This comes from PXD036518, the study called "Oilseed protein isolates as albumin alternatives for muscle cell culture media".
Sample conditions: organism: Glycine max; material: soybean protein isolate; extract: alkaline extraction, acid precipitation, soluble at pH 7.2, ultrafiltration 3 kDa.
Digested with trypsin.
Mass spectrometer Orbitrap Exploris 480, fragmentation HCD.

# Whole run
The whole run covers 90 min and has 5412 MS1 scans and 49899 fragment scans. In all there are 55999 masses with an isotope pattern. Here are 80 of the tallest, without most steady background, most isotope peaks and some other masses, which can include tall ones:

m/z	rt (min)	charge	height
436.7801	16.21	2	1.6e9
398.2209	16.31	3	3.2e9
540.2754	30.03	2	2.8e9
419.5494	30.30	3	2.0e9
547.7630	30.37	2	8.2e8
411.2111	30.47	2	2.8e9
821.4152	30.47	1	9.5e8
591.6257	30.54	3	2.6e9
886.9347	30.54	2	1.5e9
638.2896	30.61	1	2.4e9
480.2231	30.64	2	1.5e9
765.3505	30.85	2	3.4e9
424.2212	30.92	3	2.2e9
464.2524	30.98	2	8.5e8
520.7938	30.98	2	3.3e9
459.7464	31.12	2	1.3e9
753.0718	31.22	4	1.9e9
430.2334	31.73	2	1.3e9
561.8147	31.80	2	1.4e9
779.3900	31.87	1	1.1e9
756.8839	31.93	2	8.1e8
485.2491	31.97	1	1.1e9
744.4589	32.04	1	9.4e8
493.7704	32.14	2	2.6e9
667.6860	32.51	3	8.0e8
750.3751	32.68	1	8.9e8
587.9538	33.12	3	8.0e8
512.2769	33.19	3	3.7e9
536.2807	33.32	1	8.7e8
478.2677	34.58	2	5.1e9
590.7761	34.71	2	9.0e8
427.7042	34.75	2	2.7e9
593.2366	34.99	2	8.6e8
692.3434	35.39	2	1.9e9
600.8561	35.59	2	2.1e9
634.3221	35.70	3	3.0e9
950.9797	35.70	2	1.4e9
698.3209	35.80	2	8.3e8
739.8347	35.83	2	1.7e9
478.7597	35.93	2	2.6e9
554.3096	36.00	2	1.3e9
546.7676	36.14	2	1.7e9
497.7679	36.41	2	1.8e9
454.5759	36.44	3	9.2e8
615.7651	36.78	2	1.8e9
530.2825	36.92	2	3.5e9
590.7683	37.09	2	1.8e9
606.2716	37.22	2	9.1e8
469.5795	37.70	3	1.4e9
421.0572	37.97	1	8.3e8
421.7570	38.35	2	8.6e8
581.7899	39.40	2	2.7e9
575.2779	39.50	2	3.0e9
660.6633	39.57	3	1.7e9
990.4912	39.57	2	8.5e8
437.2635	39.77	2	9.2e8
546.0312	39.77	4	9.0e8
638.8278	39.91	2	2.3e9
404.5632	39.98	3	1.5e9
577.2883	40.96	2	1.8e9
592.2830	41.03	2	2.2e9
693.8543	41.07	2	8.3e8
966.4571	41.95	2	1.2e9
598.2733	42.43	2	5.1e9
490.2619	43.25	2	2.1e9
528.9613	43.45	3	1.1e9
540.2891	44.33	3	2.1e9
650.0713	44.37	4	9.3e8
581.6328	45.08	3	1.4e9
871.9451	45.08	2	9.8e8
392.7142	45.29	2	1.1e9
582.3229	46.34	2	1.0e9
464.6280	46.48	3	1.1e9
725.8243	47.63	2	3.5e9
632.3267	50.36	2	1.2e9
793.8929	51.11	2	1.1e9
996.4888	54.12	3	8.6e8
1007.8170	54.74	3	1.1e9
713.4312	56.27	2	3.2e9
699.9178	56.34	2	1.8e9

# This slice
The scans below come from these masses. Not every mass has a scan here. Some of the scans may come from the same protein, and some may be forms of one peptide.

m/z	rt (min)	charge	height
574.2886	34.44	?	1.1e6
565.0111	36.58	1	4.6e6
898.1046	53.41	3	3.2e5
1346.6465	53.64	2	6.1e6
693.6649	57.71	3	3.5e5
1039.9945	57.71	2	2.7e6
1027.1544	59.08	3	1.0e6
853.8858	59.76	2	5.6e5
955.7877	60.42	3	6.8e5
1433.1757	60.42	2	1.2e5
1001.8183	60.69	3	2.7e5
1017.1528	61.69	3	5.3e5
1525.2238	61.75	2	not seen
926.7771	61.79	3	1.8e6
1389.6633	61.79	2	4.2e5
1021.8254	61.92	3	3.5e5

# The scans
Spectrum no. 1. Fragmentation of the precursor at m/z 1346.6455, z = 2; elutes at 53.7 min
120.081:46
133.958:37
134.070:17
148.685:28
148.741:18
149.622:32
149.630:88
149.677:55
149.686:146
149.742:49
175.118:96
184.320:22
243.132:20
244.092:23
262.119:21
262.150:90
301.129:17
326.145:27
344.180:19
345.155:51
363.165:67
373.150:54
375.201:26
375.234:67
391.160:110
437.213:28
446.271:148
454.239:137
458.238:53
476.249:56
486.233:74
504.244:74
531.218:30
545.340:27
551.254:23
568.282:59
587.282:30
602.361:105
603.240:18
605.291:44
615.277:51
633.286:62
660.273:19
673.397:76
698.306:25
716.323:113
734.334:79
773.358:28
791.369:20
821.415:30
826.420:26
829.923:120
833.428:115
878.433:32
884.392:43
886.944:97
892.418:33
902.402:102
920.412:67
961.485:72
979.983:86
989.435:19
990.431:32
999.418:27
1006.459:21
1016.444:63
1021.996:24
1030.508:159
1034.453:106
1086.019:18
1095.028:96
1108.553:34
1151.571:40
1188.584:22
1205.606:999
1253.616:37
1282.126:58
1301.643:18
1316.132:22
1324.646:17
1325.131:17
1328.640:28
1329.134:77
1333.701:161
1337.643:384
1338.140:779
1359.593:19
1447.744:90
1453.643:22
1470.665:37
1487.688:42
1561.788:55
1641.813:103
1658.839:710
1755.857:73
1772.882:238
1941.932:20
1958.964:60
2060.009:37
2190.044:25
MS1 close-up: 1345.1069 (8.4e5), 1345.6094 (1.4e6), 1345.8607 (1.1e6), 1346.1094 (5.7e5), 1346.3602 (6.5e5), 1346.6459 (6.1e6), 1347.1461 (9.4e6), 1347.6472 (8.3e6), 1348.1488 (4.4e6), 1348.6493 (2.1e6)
Peak assignments:
* 175.118 = y1
* 262.150 = y2
* 375.234 = y3
* 446.271 = y4
* 545.340 = y5
* 602.361 = y6
* 673.397 = y7
* 833.428 = y8
* 961.485 = y9
* 1108.553 = y10
* 1205.606 = y11
* 1333.701 = y12
* 1447.744 = y13
* 1561.788 = y14
* 1658.839 = y15
* 829.923 = y15^2
* 1772.882 = y16
* 886.944 = y16^2
* 1958.964 = y17
* 979.983 = y17^2
* 2060.009 = y18
* 1030.508 = y18^2
* 1095.028 = y19^2
* 1151.571 = y20^2
* 1253.616 = y22^2
* 1282.126 = y23^2
* 244.092 = b3
* 391.160 = b4
* 504.244 = b5
* 633.286 = b6
* 734.334 = b7
* 920.412 = b8
* 1034.453 = b9
* 1359.593 = b12
* 1487.688 = b13
* 1188.584 = y11-17
* 1641.813 = y15-17
* 821.415 = y15-17^2
* 1755.857 = y16-17
* 878.433 = y16-17^2
* 1941.932 = y17-17
* 1021.996 = y18-17^2
* 1086.019 = y19-18^2
* 373.150 = b4-18
* 486.233 = b5-18
* 615.277 = b6-18
* 716.323 = b7-18
* 902.402 = b8-18
* 1016.444 = b9-18
* 1470.665 = b13-17
* 363.165 = a4
* 476.249 = a5
* 605.291 = a6
* 892.418 = a8
* 1006.459 = a9
* 1337.643 = precursor-18^2
* 1338.140 = precursor-17^2
* 243.132 = internal IE
* 262.119 = internal GGF
* 301.129 = internal WN
* 326.145 = internal NPN
* 344.180 = internal IET
* 375.201 = internal GGFI
* 454.239 = internal PNNK
* 531.218 = internal ETWN
* 120.081 = Imm-F
Potential peptides:
#1 EGGFIETWNPNNKPFQC(+57.02)AGVALSR - high
Protein: Glycinin G2 (GY2, P04405) (or a close relative)

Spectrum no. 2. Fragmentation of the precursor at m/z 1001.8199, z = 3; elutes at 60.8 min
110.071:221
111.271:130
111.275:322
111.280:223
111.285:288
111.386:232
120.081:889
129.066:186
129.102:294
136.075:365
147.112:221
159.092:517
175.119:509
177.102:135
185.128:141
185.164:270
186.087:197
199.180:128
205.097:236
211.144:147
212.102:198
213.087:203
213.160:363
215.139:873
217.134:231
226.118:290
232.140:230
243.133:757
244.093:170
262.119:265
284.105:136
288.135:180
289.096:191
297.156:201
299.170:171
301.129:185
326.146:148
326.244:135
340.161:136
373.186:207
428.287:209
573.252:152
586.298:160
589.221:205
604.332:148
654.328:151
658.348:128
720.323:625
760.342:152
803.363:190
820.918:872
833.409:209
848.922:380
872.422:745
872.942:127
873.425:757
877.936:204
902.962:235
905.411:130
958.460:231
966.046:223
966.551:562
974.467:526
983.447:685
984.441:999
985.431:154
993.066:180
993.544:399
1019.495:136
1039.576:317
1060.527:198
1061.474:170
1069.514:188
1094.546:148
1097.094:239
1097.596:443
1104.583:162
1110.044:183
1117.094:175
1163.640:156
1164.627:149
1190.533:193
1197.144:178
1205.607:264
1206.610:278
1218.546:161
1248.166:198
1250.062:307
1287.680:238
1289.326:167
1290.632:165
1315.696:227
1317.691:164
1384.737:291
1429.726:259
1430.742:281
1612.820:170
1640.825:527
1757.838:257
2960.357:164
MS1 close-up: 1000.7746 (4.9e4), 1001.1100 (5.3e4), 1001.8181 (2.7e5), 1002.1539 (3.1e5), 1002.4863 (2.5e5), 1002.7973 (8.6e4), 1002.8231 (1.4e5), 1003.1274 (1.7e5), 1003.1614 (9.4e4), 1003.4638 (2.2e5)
Peak assignments:
* 175.119 = y1
* 1315.696 = y12
* 658.348 = y12^2
* 1429.726 = y13
* 1640.825 = y15
* 820.918 = y15^2
* 877.936 = y16^2
* 243.133 = b2
* 573.252 = b6
* 720.323 = b7
* 833.409 = b8
* 215.139 = a2
* 244.093 = internal EGG
* 262.119 = internal GGF
* 289.096 = internal C(+57.02)AG
* 299.170 = internal AGVA
* 326.146 = internal NPN
* 373.186 = internal PFQ
* 120.081 = Imm-F
* 159.092 = Imm-W
Potential peptides:
#1 IESEGGFIETWNPNNKPFQC(+57.02)AGVALS(-18.01)R - very low
Protein: Glycinin G2 (GY2, P04405) (or a close relative), if the peptide is right

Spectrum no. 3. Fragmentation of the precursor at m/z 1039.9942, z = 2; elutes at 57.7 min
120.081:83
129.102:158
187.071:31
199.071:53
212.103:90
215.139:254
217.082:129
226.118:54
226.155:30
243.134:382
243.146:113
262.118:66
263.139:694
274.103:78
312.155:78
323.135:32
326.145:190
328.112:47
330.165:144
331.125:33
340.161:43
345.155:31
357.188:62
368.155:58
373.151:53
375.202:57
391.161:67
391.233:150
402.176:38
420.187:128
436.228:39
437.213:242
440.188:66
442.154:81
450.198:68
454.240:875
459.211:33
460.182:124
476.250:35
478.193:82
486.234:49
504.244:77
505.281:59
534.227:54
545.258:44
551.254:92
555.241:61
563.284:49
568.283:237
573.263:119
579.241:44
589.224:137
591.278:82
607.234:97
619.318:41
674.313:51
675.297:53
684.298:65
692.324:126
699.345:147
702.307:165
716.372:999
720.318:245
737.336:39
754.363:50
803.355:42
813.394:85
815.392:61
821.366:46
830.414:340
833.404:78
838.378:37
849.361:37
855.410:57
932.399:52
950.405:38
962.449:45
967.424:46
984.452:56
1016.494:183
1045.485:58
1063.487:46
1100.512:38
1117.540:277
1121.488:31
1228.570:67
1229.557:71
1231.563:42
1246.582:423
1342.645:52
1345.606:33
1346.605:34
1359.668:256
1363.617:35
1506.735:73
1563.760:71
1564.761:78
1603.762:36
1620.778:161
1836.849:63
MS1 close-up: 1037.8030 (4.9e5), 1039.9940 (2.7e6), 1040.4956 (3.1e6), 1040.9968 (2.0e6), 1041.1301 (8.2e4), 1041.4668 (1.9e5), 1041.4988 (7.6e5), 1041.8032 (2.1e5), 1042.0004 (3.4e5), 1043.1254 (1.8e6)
Peak assignments:
* 263.139 = y2
* 391.233 = y3
* 505.281 = y4
* 619.318 = y5
* 716.372 = y6
* 830.414 = y7
* 1016.494 = y8
* 1117.540 = y9
* 1246.582 = y10
* 1359.668 = y11
* 1506.735 = y12
* 1563.760 = y13
* 1620.778 = y14
* 1836.849 = y16
* 243.134 = b2
* 330.165 = b3
* 459.211 = b4
* 720.318 = b7
* 833.404 = b8
* 962.449 = b9
* 1063.487 = b10
* 1363.617 = b12
* 699.345 = y6-17
* 813.394 = y7-17
* 1100.512 = y9-17
* 1228.570 = y10-18
* 1229.557 = y10-17
* 1342.645 = y11-17
* 1603.762 = y14-17
* 312.155 = b3-18
* 555.241 = b6-18
* 702.307 = b7-18
* 815.392 = b8-18
* 1045.485 = b10-18
* 1231.563 = b11-18
* 1345.606 = b12-18
* 215.139 = a2
* 692.324 = a7
* 187.071 = internal EG
* 199.071 = internal ES-18
* 212.103 = internal NP
* 217.082 = internal ES
* 226.155 = internal KP
* 243.146 = internal NK
* 262.118 = internal GGF
* 274.103 = internal SEG
* 326.145 = internal NPN
* 331.125 = internal SEGG
* 357.188 = internal NNK
* 375.202 = internal GGFI
* 391.161 = internal EGGF
* 402.176 = internal TWN
* 440.188 = internal NPNN
* 454.240 = internal PNNK
* 120.081 = Imm-F
* 1346.605 = b12-18 13C
* 1564.761 = y13 13C
Potential peptides:
#1 IESEGGFIETWNPNNKPF - high
Protein: Glycinin G2 (GY2, P04405) (or a close relative)

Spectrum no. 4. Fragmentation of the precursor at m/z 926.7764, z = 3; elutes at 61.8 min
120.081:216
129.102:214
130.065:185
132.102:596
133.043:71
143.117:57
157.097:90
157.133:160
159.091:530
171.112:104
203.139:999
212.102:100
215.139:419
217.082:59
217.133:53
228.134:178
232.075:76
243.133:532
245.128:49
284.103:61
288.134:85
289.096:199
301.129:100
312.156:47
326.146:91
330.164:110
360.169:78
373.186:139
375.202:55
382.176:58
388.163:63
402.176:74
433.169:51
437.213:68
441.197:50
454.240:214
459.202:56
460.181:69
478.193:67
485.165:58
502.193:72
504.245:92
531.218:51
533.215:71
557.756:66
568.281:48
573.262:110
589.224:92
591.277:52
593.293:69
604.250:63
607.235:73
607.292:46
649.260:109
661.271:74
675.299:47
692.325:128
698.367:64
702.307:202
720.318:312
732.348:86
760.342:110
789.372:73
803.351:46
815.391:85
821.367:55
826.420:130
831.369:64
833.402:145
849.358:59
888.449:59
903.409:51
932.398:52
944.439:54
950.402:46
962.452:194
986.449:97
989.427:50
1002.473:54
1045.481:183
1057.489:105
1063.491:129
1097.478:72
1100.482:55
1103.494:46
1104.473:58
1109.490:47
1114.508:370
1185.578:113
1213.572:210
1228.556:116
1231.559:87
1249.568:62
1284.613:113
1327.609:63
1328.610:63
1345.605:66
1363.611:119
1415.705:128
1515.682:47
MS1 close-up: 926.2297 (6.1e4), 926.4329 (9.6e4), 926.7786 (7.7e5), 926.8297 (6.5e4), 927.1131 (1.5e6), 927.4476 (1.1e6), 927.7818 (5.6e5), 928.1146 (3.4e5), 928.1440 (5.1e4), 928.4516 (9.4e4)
Relative to scan 3, this peptide measures about 699.33 Da heavier. The peaks in common include scan 3's b2, b3, b4, b7, b8, b9, b10 and b12. Moved by the same mass: scan 3's y6 to 1415.705 (y13 here).
Peak assignments:
* 132.102 = y1
* 203.139 = y2
* 1415.705 = y13
* 243.133 = b2
* 330.164 = b3
* 459.202 = b4
* 720.318 = b7
* 833.402 = b8
* 962.452 = b9
* 1063.491 = b10
* 1249.568 = b11
* 1363.611 = b12
* 312.156 = b3-18
* 441.197 = b4-18
* 702.307 = b7-18
* 815.391 = b8-18
* 944.439 = b9-18
* 1045.481 = b10-18
* 1231.559 = b11-18
* 1345.605 = b12-18
* 215.139 = a2
* 692.325 = a7
* 129.102 = internal GV-28
* 143.117 = internal VA-28
* 157.097 = internal GV
* 171.112 = internal VA
* 212.102 = internal NP
* 217.082 = internal ES
* 217.133 = internal PF-28
* 228.134 = internal AGV
* 232.075 = internal C(+57.02)A
* 245.128 = internal PF
* 288.134 = internal TW
* 289.096 = internal QC(+57.02)
* 301.129 = internal WN
* 326.146 = internal NPN
* 373.186 = internal PFQ
* 375.202 = internal GGFI
* 388.163 = internal C(+57.02)AGV
* 402.176 = internal TWN
* 454.240 = internal PNNK
* 531.218 = internal ETWN
* 533.215 = internal PFQC(+57.02)
* 604.250 = internal PFQC(+57.02)A
* 661.271 = internal PFQC(+57.02)AG
* 120.081 = Imm-F
* 133.043 = Imm-C(cam)
* 159.091 = Imm-W
Potential peptides:
#1 IESEGGFIETWNPNNKPFQC(+57.02)AGVAL - high
Protein: Glycinin G2 (GY2, P04405) (or a close relative)

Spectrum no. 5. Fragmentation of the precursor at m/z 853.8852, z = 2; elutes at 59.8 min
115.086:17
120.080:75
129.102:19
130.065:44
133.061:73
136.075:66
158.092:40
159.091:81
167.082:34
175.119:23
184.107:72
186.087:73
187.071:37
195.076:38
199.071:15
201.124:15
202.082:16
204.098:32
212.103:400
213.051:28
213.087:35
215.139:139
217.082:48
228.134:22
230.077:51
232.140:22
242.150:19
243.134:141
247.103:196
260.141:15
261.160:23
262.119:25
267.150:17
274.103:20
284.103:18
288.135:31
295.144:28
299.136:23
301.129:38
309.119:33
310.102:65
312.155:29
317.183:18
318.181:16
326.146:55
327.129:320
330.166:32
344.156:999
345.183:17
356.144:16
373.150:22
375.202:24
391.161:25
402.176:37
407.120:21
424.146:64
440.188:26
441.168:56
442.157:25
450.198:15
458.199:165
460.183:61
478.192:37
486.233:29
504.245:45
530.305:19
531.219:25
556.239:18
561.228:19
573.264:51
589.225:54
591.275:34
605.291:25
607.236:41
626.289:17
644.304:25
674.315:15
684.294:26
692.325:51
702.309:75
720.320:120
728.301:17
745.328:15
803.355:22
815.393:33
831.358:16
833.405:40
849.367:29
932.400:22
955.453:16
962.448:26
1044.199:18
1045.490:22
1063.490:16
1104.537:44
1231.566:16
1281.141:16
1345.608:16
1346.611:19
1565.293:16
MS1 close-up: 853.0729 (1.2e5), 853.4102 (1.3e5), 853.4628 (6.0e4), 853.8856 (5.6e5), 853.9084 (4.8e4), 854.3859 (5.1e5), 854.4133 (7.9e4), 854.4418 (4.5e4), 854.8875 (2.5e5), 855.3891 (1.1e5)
Against scan 3, this peptide measures about 372.22 Da lighter. Shared peaks include scan 3's b2, b3, b7, b8, b9 and b10. Moved by the same mass: that scan's y4 to 133.061 (y1 here), y5 to 247.103 (y2 here), y6 to 344.156 (y3 here), y7 to 458.199 (y4 here), y9 to 745.328 (y6 here).
Peak assignments:
* 133.061 = y1
* 247.103 = y2
* 344.156 = y3
* 458.199 = y4
* 745.328 = y6
* 243.134 = b2
* 330.166 = b3
* 720.320 = b7
* 833.405 = b8
* 962.448 = b9
* 1063.490 = b10
* 230.077 = y2-17
* 326.146 = y3-18
* 327.129 = y3-17
* 440.188 = y4-18
* 441.168 = y4-17
* 728.301 = y6-17
* 312.155 = b3-18
* 702.309 = b7-18
* 815.393 = b8-18
* 1045.490 = b10-18
* 1231.566 = b11-18
* 1345.608 = b12-18
* 215.139 = a2
* 692.325 = a7
* 184.107 = internal NP-28
* 187.071 = internal EG
* 199.071 = internal ES-18
* 212.103 = internal NP
* 217.082 = internal ES
* 260.141 = internal TW-28
* 261.160 = internal FI
* 262.119 = internal GGF
* 274.103 = internal SEG
* 288.135 = internal TW
* 301.129 = internal WN
* 318.181 = internal GFI
* 375.202 = internal GGFI
* 391.161 = internal EGGF
* 402.176 = internal TWN
* 531.219 = internal ETWN
* 120.080 = Imm-F
* 159.091 = Imm-W
* 1346.611 = b12-18 13C
Potential peptides:
#1 IESEGGFIETWNPNN - high
Protein: Glycinin G2 (GY2, P04405) (or a close relative)

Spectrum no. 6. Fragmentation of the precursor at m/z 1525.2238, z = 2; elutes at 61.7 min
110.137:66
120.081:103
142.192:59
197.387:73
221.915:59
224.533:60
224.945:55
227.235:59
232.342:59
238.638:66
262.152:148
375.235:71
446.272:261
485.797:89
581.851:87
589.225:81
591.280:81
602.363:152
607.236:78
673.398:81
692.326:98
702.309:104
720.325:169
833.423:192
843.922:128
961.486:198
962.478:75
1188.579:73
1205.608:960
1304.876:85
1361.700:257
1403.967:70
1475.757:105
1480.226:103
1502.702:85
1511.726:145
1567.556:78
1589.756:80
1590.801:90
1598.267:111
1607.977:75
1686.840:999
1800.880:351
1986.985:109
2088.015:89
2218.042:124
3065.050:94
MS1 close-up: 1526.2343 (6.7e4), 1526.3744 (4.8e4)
Against scan 1, the neutral mass is about 357.16 Da heavier. The peaks in common include that scan's y2, y3, y4, y6, y7, y8, y9 and y11.
Peak assignments:
* 262.152 = y2
* 375.235 = y3
* 446.272 = y4
* 602.363 = y6
* 673.398 = y7
* 833.423 = y8
* 961.486 = y9
* 1205.608 = y11
* 1361.700 = y12
* 1475.757 = y13
* 1686.840 = y15
* 843.922 = y15^2
* 1800.880 = y16
* 1986.985 = y17
* 2088.015 = y18
* 720.325 = b7
* 1188.579 = y11-17
* 702.309 = b7-18
* 692.326 = a7
* 120.081 = Imm-F
Potential peptides:
#1 IESEGGFIETWNPNNK(+27.99)PFQC(+57.02)AGVALSR - fairly high
Protein: Glycinin G2 (GY2, P04405) (or a close relative)

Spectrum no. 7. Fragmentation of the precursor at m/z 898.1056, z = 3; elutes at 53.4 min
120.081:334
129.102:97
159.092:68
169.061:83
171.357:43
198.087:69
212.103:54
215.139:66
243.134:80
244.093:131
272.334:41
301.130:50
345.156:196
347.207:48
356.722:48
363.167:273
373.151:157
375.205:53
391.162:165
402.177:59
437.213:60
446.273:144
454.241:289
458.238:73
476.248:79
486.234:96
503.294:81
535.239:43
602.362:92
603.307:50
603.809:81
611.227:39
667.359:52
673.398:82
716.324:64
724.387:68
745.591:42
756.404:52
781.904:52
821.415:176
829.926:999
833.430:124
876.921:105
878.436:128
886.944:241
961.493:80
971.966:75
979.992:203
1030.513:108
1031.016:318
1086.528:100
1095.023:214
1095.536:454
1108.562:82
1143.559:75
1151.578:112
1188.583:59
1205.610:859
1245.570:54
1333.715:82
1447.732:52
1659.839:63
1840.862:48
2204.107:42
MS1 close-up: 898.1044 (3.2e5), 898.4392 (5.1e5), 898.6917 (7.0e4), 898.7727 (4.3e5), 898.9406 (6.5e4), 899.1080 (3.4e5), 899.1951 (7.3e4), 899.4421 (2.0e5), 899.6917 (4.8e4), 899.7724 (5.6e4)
Same neutral mass as scan 1, in a different charge state and at about the same time. Shared peaks include that scan's y12, y13, y15^2, y16^2, y17^2, y18^2, y19^2 and y20^2.
Peak assignments:
* 446.273 = y4
* 602.362 = y6
* 673.398 = y7
* 833.430 = y8
* 961.493 = y9
* 1108.562 = y10
* 1205.610 = y11
* 603.307 = y11^2
* 1333.715 = y12
* 667.359 = y12^2
* 1447.732 = y13
* 724.387 = y13^2
* 829.926 = y15^2
* 886.944 = y16^2
* 979.992 = y17^2
* 1030.513 = y18^2
* 1095.023 = y19^2
* 1151.578 = y20^2
* 244.093 = b3
* 391.162 = b4
* 1245.570 = b11
* 1188.583 = y11-17
* 821.415 = y15-17^2
* 878.436 = y16-17^2
* 1086.528 = y19-17^2
* 169.061 = b2-18
* 373.151 = b4-18
* 486.234 = b5-18
* 716.324 = b7-18
* 363.167 = a4
* 212.103 = internal NP
* 215.139 = internal IE-28
* 243.134 = internal IE
* 301.130 = internal WN
* 375.205 = internal GGFI
* 402.177 = internal TWN
* 454.241 = internal PNNK
* 120.081 = Imm-F
* 159.092 = Imm-W
Potential peptides:
#1 EGGFIETWNPNNKPFQC(+57.02)AGVALSR - high
Protein: Glycinin G2 (GY2, P04405) (or a close relative)

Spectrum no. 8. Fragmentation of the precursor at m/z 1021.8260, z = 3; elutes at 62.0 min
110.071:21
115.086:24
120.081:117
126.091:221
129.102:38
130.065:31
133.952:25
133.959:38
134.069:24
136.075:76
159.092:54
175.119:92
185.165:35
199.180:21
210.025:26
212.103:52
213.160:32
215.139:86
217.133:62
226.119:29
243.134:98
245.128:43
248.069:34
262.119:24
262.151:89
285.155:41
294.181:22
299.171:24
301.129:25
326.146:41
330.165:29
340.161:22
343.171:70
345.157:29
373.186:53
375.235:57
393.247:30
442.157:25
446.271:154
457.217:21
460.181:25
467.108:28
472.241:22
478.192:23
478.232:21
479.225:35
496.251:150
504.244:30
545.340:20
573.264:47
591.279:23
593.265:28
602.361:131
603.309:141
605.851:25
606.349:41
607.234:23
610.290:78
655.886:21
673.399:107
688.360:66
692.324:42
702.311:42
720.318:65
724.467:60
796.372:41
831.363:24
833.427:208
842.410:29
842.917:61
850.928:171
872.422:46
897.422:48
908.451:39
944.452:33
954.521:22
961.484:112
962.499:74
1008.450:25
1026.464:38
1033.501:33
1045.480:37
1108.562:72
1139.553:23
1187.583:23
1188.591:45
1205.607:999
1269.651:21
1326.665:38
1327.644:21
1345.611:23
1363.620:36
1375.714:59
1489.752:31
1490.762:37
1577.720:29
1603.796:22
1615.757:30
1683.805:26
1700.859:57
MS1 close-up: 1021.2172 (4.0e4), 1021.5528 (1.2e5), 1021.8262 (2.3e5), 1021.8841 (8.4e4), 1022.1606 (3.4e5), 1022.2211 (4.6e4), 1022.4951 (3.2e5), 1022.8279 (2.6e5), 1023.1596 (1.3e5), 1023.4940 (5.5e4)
Against scan 6, this peptide measures about 14.02 Da heavier. Recurring here: that scan's y2, y3, y4, y6, y7, y8, y9 and y11. Moved by the same mass, divided by the ion's charge: scan 6's y12 to 1375.714, y13 to 1489.752, y15 to 1700.859, y15^2 to 850.928.
Peak assignments:
* 175.119 = y1
* 262.151 = y2
* 375.235 = y3
* 446.271 = y4
* 545.340 = y5
* 602.361 = y6
* 673.399 = y7
* 833.427 = y8
* 961.484 = y9
* 1108.562 = y10
* 1205.607 = y11
* 603.309 = y11^2
* 1375.714 = y12
* 688.360 = y12^2
* 1489.752 = y13
* 1603.796 = y14
* 1700.859 = y15
* 850.928 = y15^2
* 243.134 = b2
* 330.165 = b3
* 720.318 = b7
* 1363.620 = b12
* 472.241 = y9-18^2
* 1188.591 = y11-17
* 842.410 = y15-17^2
* 702.311 = b7-18
* 1045.480 = b10-18
* 1345.611 = b12-18
* 215.139 = a2
* 692.324 = a7
* 212.103 = internal NP
* 217.133 = internal PF-28
* 245.128 = internal PF
* 262.119 = internal GGF
* 285.155 = internal NK(+42.01)
* 299.171 = internal AGVA
* 301.129 = internal WN
* 326.146 = internal NPN
* 373.186 = internal PFQ
* 496.251 = internal PNNK(+42.01)
* 120.081 = Imm-F
* 126.091 = Imm-K(ac)-17
* 159.092 = Imm-W
* 1490.762 = y13 13C
Potential peptides:
#1 IESEGGFIETWNPNNK(+42.01)PFQC(+57.02)AGVALSR - fairly high
Protein: Glycinin G2 (GY2, P04405) (or a close relative)

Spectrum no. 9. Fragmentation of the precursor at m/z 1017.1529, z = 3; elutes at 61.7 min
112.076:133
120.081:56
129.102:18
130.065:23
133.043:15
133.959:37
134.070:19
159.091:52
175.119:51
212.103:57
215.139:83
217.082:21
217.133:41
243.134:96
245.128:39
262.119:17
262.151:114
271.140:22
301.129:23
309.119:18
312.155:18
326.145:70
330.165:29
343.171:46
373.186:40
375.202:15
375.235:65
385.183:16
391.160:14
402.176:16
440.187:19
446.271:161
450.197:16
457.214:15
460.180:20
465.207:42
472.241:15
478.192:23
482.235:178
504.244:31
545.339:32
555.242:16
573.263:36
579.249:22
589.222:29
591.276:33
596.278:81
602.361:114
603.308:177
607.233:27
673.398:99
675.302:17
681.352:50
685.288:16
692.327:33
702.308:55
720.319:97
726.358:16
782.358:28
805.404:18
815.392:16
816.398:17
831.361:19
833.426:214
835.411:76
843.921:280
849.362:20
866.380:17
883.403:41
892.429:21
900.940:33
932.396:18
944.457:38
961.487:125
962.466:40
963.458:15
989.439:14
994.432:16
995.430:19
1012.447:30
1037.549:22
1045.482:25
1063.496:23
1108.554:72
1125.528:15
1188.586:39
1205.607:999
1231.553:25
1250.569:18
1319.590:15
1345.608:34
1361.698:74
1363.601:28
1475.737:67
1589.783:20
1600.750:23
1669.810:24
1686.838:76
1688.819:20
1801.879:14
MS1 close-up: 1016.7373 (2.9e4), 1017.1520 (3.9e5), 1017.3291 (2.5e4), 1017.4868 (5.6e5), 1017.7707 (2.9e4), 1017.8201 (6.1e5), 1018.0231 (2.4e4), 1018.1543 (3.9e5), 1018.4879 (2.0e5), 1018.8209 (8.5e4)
The same neutral mass as scan 6, at another charge and at about the same time. Recurring here: that scan's y7, y8, y9, y11, y12, y13, y15 and y15^2.
Peak assignments:
* 175.119 = y1
* 262.151 = y2
* 375.235 = y3
* 446.271 = y4
* 545.339 = y5
* 602.361 = y6
* 673.398 = y7
* 833.426 = y8
* 961.487 = y9
* 1108.554 = y10
* 1205.607 = y11
* 603.308 = y11^2
* 1361.698 = y12
* 681.352 = y12^2
* 1475.737 = y13
* 1589.783 = y14
* 1686.838 = y15
* 843.921 = y15^2
* 900.940 = y16^2
* 243.134 = b2
* 330.165 = b3
* 720.319 = b7
* 1063.496 = b10
* 816.398 = y8-17
* 944.457 = y9-17
* 472.241 = y9-18^2
* 1188.586 = y11-17
* 1669.810 = y15-17
* 835.411 = y15-17^2
* 892.429 = y16-17^2
* 312.155 = b3-18
* 555.242 = b6-18
* 702.308 = b7-18
* 815.392 = b8-18
* 1045.482 = b10-18
* 1231.553 = b11-18
* 1345.608 = b12-18
* 215.139 = a2
* 692.327 = a7
* 212.103 = internal NP
* 217.082 = internal ES
* 217.133 = internal PF-28
* 245.128 = internal PF
* 262.119 = internal GGF
* 271.140 = internal NK(+27.99)
* 301.129 = internal WN
* 326.145 = internal NPN
* 373.186 = internal PFQ
* 375.202 = internal GGFI
* 385.183 = internal NNK(+27.99)
* 391.160 = internal EGGF
* 402.176 = internal TWN
* 440.187 = internal NPNN
* 482.235 = internal PNNK(+27.99)
* 726.358 = internal PNNK(+27.99)PF
* 120.081 = Imm-F
* 133.043 = Imm-C(cam)
* 159.091 = Imm-W
Potential peptides:
#1 IESEGGFIETWNPNNK(+27.99)PFQC(+57.02)AGVALSR - fairly high
Protein: Glycinin G2 (GY2, P04405) (or a close relative)

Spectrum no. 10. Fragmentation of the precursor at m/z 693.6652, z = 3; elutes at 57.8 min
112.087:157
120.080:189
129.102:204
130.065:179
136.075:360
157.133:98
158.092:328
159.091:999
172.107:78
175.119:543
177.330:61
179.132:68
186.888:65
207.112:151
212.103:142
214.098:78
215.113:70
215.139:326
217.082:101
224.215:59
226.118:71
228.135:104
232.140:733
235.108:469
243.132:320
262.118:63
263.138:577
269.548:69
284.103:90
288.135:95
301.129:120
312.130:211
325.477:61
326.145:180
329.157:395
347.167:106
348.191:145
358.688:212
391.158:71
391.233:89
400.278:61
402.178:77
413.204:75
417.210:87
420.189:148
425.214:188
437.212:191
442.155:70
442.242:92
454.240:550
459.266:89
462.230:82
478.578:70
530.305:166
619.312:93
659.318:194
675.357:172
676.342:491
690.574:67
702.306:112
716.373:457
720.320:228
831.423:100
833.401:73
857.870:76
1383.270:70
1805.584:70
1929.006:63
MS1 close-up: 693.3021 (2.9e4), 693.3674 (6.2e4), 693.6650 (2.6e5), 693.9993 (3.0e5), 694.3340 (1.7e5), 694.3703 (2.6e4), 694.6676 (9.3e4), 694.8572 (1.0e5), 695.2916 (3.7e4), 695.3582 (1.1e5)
The same neutral mass as scan 3, in a different charge state and at about the same time. Recurring here: scan 3's b2, b7, b8, y2, y3, y5 and y6.
Peak assignments:
* 263.138 = y2
* 391.233 = y3
* 619.312 = y5
* 716.373 = y6
* 358.688 = y6^2
* 243.132 = b2
* 720.320 = b7
* 833.401 = b8
* 702.306 = b7-18
* 215.139 = a2
* 262.118 = internal GGF
* 326.145 = internal NPN
* 391.158 = internal EGGF
* 402.178 = internal TWN
* 454.240 = internal PNNK
* 120.080 = Imm-F
* 159.091 = Imm-W
Potential peptides:
#1 IESEGGFIETWNPNNKPF - fairly high
Protein: Glycinin G2 (GY2, P04405) (or a close relative)

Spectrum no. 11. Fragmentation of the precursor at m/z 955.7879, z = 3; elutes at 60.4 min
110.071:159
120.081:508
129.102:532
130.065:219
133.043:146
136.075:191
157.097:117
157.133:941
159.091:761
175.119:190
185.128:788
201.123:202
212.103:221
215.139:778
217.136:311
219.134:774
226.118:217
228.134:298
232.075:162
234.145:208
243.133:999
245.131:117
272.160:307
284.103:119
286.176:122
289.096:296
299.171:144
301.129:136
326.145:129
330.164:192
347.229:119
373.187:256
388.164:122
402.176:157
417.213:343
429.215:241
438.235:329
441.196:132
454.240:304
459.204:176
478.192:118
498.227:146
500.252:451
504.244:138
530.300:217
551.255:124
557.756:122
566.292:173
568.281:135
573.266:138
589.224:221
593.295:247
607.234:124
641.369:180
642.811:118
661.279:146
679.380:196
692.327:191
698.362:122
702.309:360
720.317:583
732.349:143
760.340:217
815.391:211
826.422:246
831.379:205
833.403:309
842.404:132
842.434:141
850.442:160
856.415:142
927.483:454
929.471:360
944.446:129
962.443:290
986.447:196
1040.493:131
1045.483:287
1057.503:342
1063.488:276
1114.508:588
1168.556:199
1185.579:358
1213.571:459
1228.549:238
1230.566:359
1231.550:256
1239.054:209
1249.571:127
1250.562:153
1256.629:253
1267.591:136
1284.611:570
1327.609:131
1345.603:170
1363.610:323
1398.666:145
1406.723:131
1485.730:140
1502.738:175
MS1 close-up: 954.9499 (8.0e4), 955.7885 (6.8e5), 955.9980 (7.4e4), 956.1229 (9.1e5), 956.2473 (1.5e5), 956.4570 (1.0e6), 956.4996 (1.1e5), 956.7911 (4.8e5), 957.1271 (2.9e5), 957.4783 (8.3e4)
Against scan 4, this peptide measures about 87.03 Da heavier. The peaks in common include scan 4's b3, b4, b7, b8, b9, b10, b11 and b12. Shifted by that mass: scan 4's y1 to 219.134 (y2 here), y13 to 1502.738 (y14 here).
Peak assignments:
* 219.134 = y2
* 1502.738 = y14
* 243.133 = b2
* 330.164 = b3
* 459.204 = b4
* 720.317 = b7
* 833.403 = b8
* 962.443 = b9
* 1063.488 = b10
* 1249.571 = b11
* 1363.610 = b12
* 1239.054 = b22^2
* 201.123 = y2-18
* 272.160 = y3-18
* 441.196 = b4-18
* 702.309 = b7-18
* 815.391 = b8-18
* 1045.483 = b10-18
* 1231.550 = b11-18
* 1345.603 = b12-18
* 215.139 = a2
* 692.327 = a7
* 228.134 = internal AGV
* 289.096 = internal C(+57.02)AG
* 299.171 = internal AGVA
* 326.145 = internal NPN
* 373.187 = internal PFQ
* 388.164 = internal C(+57.02)AGV
* 402.176 = internal TWN
* 454.240 = internal PNNK
* 661.279 = internal PFQC(+57.02)AG
* 698.362 = internal PNNKPF
* 120.081 = Imm-F
* 133.043 = Imm-C(cam)
* 159.091 = Imm-W
Potential peptides:
#1 IESEGGFIETWNPNNKPFQC(+57.02)AGVALS - fairly high
Protein: Glycinin G2 (GY2, P04405) (or a close relative)

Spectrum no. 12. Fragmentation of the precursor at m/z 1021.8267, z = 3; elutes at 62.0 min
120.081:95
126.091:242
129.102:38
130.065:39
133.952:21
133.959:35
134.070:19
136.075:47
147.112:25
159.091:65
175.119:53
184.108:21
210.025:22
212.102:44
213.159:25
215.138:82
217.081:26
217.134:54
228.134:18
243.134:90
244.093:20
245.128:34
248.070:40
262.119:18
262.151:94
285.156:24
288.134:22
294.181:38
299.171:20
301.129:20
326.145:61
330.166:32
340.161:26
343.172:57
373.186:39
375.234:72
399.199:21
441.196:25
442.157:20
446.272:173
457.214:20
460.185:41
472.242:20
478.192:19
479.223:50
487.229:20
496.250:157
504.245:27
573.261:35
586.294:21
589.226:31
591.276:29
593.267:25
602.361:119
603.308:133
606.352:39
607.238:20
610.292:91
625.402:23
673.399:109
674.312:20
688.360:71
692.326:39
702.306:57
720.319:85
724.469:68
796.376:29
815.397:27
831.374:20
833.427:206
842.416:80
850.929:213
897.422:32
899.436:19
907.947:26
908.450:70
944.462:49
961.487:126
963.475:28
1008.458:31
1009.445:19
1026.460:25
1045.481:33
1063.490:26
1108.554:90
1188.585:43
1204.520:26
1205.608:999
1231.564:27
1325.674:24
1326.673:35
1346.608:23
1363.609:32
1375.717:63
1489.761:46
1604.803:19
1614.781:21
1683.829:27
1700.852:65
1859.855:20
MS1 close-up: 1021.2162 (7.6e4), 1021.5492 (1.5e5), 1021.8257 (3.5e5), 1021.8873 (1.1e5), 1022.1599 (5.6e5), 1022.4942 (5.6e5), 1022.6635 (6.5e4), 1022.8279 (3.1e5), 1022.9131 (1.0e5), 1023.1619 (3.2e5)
The same precursor as scan 8 and at about the same time. Shared peaks include scan 8's y10, y11, y11^2, y12, y12^2, y13, y15 and y15^2.
Peak assignments:
* 175.119 = y1
* 262.151 = y2
* 375.234 = y3
* 446.272 = y4
* 602.361 = y6
* 673.399 = y7
* 833.427 = y8
* 961.487 = y9
* 1108.554 = y10
* 1205.608 = y11
* 603.308 = y11^2
* 1375.717 = y12
* 688.360 = y12^2
* 1489.761 = y13
* 1700.852 = y15
* 850.929 = y15^2
* 907.947 = y16^2
* 243.134 = b2
* 330.166 = b3
* 720.319 = b7
* 1063.490 = b10
* 1363.609 = b12
* 1231.564 = b21^2
* 944.462 = y9-17
* 472.242 = y9-18^2
* 1188.585 = y11-17
* 1683.829 = y15-17
* 842.416 = y15-17^2
* 899.436 = y16-17^2
* 441.196 = b4-18
* 702.306 = b7-18
* 815.397 = b8-18
* 1045.481 = b10-18
* 215.138 = a2
* 692.326 = a7
* 184.108 = internal NP-28
* 212.102 = internal NP
* 217.081 = internal ES
* 217.134 = internal PF-28
* 228.134 = internal AGV
* 244.093 = internal EGG
* 245.128 = internal PF
* 262.119 = internal GGF
* 285.156 = internal NK(+42.01)
* 288.134 = internal TW
* 299.171 = internal AGVA
* 301.129 = internal WN
* 326.145 = internal NPN
* 373.186 = internal PFQ
* 399.199 = internal NNK(+42.01)
* 496.250 = internal PNNK(+42.01)
* 120.081 = Imm-F
* 126.091 = Imm-K(ac)-17
* 159.091 = Imm-W
Potential peptides:
#1 IESEGGFIETWNPNNK(+42.01)PFQC(+57.02)AGVALSR - fairly high
Protein: Glycinin G2 (GY2, P04405) (or a close relative)

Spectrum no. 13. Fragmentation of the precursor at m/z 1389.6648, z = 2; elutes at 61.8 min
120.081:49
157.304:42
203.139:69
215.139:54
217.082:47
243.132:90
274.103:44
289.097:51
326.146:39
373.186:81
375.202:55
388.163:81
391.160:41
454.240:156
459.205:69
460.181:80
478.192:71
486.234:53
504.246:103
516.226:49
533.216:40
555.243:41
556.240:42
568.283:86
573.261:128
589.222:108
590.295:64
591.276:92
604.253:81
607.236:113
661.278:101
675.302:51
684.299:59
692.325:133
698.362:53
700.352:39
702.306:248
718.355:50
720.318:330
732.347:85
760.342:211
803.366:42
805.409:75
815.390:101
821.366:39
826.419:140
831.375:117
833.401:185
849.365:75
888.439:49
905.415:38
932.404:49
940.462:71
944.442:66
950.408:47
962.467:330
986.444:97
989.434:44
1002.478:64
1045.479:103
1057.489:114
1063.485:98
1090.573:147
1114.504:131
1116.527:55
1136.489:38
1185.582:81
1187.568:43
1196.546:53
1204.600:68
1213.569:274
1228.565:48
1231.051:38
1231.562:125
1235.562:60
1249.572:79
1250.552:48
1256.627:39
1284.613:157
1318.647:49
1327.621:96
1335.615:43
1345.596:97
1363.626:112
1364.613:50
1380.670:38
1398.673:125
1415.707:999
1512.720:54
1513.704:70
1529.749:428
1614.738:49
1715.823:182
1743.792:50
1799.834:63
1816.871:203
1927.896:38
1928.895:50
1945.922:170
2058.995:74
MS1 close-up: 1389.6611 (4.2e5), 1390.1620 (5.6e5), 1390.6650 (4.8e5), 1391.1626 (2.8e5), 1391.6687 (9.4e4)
The same neutral mass as scan 4, at another charge and at about the same time. Shared peaks include that scan's b4, b7, b8, b10, b11, b12, y2 and y13.
Peak assignments:
* 203.139 = y2
* 590.295 = y6
* 718.355 = y7
* 962.467 = y9
* 1090.573 = y10
* 1204.600 = y11
* 1318.647 = y12
* 1415.707 = y13
* 1529.749 = y14
* 1715.823 = y15
* 1945.922 = y17
* 2058.995 = y18
* 243.132 = b2
* 459.205 = b4
* 516.226 = b5
* 573.261 = b6
* 720.318 = b7
* 833.401 = b8
* 1063.485 = b10
* 1249.572 = b11
* 1363.626 = b12
* 1816.871 = b16
* 1187.568 = y11-17
* 1398.673 = y13-17
* 1512.720 = y14-17
* 1927.896 = y17-18
* 1928.895 = y17-17
* 555.243 = b6-18
* 702.306 = b7-18
* 815.390 = b8-18
* 944.442 = b9-18
* 1045.479 = b10-18
* 1231.562 = b11-18
* 1345.596 = b12-18
* 1799.834 = b16-17
* 215.139 = a2
* 692.325 = a7
* 805.409 = a8
* 1335.615 = a12
* 1380.670 = precursor-18^2
* 217.082 = internal ES
* 274.103 = internal SEG
* 289.097 = internal QC(+57.02)
* 326.146 = internal NPN
* 373.186 = internal PFQ
* 375.202 = internal GGFI
* 388.163 = internal C(+57.02)AGV
* 391.160 = internal EGGF
* 454.240 = internal PNNK
* 533.216 = internal PFQC(+57.02)
* 604.253 = internal PFQC(+57.02)A
* 661.278 = internal PFQC(+57.02)AG
* 698.362 = internal PNNKPF
* 120.081 = Imm-F
Potential peptides:
#1 IESEGGFIETWNPNNKPFQC(+57.02)AGVAL - high
Protein: Glycinin G2 (GY2, P04405) (or a close relative)

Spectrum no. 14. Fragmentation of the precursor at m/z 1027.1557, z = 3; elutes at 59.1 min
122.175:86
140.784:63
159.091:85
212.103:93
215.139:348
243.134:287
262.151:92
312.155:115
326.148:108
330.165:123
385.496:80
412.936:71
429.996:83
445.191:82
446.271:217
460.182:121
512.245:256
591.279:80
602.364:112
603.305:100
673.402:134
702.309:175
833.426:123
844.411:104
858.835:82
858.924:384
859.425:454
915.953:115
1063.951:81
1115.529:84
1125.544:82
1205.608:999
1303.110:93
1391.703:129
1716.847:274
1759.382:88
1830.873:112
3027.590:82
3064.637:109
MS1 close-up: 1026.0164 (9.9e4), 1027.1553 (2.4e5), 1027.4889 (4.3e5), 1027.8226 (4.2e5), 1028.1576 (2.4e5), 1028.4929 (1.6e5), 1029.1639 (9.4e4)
Peak assignments:
* 262.151 = y2
* 446.271 = y4
* 602.364 = y6
* 673.402 = y7
* 833.426 = y8
* 1205.608 = y11
* 603.305 = y11^2
* 1391.703 = y12
* 1716.847 = y15
* 858.924 = y15^2
* 1830.873 = y16
* 915.953 = y16^2
* 243.134 = b2
* 330.165 = b3
* 312.155 = b3-18
* 702.309 = b7-18
* 1115.529 = b19-17^2
* 215.139 = a2
* 212.103 = internal NP
* 326.148 = internal NPN
* 512.245 = internal PNNK(+58.01)
* 159.091 = Imm-W
* 859.425 = y15^2 13C
Potential peptides:
#1 IESEGGFIETWNPNNK(+58.01)PFQC(+57.02)AGVALSR - low
Protein: Glycinin G2 (GY2, P04405) (or a close relative), if the peptide is right

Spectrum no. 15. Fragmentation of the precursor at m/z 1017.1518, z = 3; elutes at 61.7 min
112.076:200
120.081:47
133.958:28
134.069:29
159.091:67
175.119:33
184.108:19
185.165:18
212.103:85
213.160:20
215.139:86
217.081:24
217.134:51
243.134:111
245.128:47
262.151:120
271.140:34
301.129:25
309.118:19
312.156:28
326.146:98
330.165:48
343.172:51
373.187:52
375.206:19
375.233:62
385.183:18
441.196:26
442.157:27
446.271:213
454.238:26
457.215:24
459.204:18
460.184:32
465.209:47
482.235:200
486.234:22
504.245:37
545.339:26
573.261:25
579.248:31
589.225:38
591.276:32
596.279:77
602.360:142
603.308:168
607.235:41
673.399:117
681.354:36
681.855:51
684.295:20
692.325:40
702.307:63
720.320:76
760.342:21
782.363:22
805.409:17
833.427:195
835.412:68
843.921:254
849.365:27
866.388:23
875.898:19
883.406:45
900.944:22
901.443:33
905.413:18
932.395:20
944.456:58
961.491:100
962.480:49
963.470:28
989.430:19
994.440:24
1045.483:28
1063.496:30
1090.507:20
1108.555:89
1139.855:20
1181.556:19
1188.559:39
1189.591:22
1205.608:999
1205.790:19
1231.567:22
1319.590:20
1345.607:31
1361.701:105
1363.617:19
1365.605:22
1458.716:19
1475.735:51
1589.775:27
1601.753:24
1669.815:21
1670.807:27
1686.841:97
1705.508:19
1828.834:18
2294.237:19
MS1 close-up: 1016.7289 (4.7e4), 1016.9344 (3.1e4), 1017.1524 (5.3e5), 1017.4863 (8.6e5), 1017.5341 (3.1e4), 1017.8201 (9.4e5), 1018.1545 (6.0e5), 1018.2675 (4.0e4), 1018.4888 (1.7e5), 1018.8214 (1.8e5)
Same neutral mass as scan 6, at another charge and at about the same time. Shared peaks include scan 6's y7, y8, y9, y11, y12, y13, y15 and y15^2.
Peak assignments:
* 175.119 = y1
* 262.151 = y2
* 375.233 = y3
* 446.271 = y4
* 545.339 = y5
* 602.360 = y6
* 673.399 = y7
* 833.427 = y8
* 961.491 = y9
* 1108.555 = y10
* 1205.608 = y11
* 603.308 = y11^2
* 1361.701 = y12
* 681.354 = y12^2
* 1475.735 = y13
* 1589.775 = y14
* 1686.841 = y15
* 843.921 = y15^2
* 900.944 = y16^2
* 243.134 = b2
* 330.165 = b3
* 459.204 = b4
* 720.320 = b7
* 1063.496 = b10
* 1363.617 = b12
* 245.128 = y2-17
* 944.456 = y9-17
* 1458.716 = y13-17
* 1669.815 = y15-17
* 835.412 = y15-17^2
* 312.156 = b3-18
* 441.196 = b4-18
* 702.307 = b7-18
* 1045.483 = b10-18
* 1231.567 = b11-18
* 1345.607 = b12-18
* 215.139 = a2
* 692.325 = a7
* 184.108 = internal NP-28
* 212.103 = internal NP
* 217.081 = internal ES
* 271.140 = internal NK(+27.99)
* 301.129 = internal WN
* 326.146 = internal NPN
* 373.187 = internal PFQ
* 385.183 = internal NNK(+27.99)
* 482.235 = internal PNNK(+27.99)
* 120.081 = Imm-F
* 159.091 = Imm-W
* 681.855 = y12^2 13C
* 901.443 = y16^2 13C
* 1670.807 = y15-17 13C
Potential peptides:
#1 IESEGGFIETWNPNNK(+27.99)PFQC(+57.02)AGVALSR - fairly high
Protein: Glycinin G2 (GY2, P04405) (or a close relative)

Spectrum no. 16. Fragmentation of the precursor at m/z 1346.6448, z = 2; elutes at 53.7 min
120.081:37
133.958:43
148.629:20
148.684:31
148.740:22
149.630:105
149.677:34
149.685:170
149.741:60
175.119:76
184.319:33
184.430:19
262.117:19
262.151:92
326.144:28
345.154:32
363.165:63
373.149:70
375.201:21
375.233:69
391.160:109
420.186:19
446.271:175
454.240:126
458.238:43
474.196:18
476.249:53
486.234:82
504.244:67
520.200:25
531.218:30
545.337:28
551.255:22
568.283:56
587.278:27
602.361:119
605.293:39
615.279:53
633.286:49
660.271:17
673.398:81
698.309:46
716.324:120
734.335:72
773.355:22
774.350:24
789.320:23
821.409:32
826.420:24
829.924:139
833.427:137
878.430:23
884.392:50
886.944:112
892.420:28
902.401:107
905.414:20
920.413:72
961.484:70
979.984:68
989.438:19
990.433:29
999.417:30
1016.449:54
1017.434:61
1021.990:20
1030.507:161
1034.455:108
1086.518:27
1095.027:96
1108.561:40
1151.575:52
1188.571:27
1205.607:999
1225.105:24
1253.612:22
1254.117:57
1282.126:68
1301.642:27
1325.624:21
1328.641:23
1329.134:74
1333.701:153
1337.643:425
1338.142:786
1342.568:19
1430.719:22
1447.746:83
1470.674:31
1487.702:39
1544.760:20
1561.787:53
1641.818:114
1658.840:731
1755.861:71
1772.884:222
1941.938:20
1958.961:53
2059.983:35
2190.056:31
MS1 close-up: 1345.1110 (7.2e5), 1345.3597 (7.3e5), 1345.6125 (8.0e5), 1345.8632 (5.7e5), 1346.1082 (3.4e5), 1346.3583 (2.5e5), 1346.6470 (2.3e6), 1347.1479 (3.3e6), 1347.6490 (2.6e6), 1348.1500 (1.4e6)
Same precursor as scan 1 and at about the same time. Shared peaks include scan 1's y16^2, y17, y17^2, y18^2, y19^2, y20^2, y22^2 and y23^2.
Peak assignments:
* 175.119 = y1
* 262.151 = y2
* 375.233 = y3
* 446.271 = y4
* 545.337 = y5
* 602.361 = y6
* 673.398 = y7
* 833.427 = y8
* 961.484 = y9
* 1108.561 = y10
* 1205.607 = y11
* 1333.701 = y12
* 1447.746 = y13
* 1561.787 = y14
* 1658.840 = y15
* 829.924 = y15^2
* 1772.884 = y16
* 886.944 = y16^2
* 1958.961 = y17
* 979.984 = y17^2
* 1030.507 = y18^2
* 1095.027 = y19^2
* 1151.575 = y20^2
* 1225.105 = y21^2
* 1253.612 = y22^2
* 1282.126 = y23^2
* 391.160 = b4
* 504.244 = b5
* 633.286 = b6
* 734.335 = b7
* 920.413 = b8
* 1034.455 = b9
* 1188.571 = y11-17
* 1430.719 = y13-17
* 1544.760 = y14-17
* 1641.818 = y15-17
* 821.409 = y15-17^2
* 1755.861 = y16-17
* 878.430 = y16-17^2
* 1941.938 = y17-17
* 1021.990 = y18-17^2
* 1086.518 = y19-17^2
* 373.149 = b4-18
* 486.234 = b5-18
* 615.279 = b6-18
* 716.324 = b7-18
* 902.401 = b8-18
* 1016.449 = b9-18
* 1017.434 = b9-17
* 1342.568 = b12-17
* 1470.674 = b13-17
* 363.165 = a4
* 476.249 = a5
* 605.293 = a6
* 892.420 = a8
* 1337.643 = precursor-18^2
* 1338.142 = precursor-17^2
* 262.117 = internal GGF
* 326.144 = internal NPN
* 375.201 = internal GGFI
* 454.240 = internal PNNK
* 531.218 = internal ETWN
* 120.081 = Imm-F
* 1254.117 = y22^2 13C
Potential peptides:
#1 EGGFIETWNPNNKPFQC(+57.02)AGVALSR - high
Protein: Glycinin G2 (GY2, P04405) (or a close relative)

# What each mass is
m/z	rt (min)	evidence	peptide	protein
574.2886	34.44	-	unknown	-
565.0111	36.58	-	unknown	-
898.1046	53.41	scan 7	EGGFIETWNPNNKPFQC(+57.02)AGVALSR	GY2 (or a close relative)
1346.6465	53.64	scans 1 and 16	EGGFIETWNPNNKPFQC(+57.02)AGVALSR	GY2 (or a close relative)
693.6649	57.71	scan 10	IESEGGFIETWNPNNKPF	GY2 (or a close relative)
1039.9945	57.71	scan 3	IESEGGFIETWNPNNKPF	GY2 (or a close relative)
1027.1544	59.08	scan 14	IESEGGFIETWNPNNK(+58.01)PFQC(+57.02)AGVALSR (only a guess)	GY2 (or a close relative), if the peptide is right
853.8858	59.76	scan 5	IESEGGFIETWNPNN	GY2 (or a close relative)
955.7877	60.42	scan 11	IESEGGFIETWNPNNKPFQC(+57.02)AGVALS	GY2 (or a close relative)
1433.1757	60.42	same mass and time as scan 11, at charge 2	IESEGGFIETWNPNNKPFQC(+57.02)AGVALS	GY2 (or a close relative)
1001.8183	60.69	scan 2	IESEGGFIETWNPNNKPFQC(+57.02)AGVALS(-18.01)R (only a guess)	GY2 (or a close relative), if the peptide is right
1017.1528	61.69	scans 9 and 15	IESEGGFIETWNPNNK(+27.99)PFQC(+57.02)AGVALSR	GY2 (or a close relative)
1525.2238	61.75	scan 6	IESEGGFIETWNPNNK(+27.99)PFQC(+57.02)AGVALSR	GY2 (or a close relative)
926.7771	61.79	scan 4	IESEGGFIETWNPNNKPFQC(+57.02)AGVAL	GY2 (or a close relative)
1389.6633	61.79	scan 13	IESEGGFIETWNPNNKPFQC(+57.02)AGVAL	GY2 (or a close relative)
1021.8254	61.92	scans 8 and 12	IESEGGFIETWNPNNK(+42.01)PFQC(+57.02)AGVALSR	GY2 (or a close relative)

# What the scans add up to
- Scans 1, 3, 4, 5, 6, 7, 8, 9, 10, 11, 12, 13, 15 and 16: 6 peptides of Glycinin G2 (GY2, P04405). These scans cover residues 42-68 of its 485 residues. Each could also come from a close relative. Scans 2 and 14 may belong here too.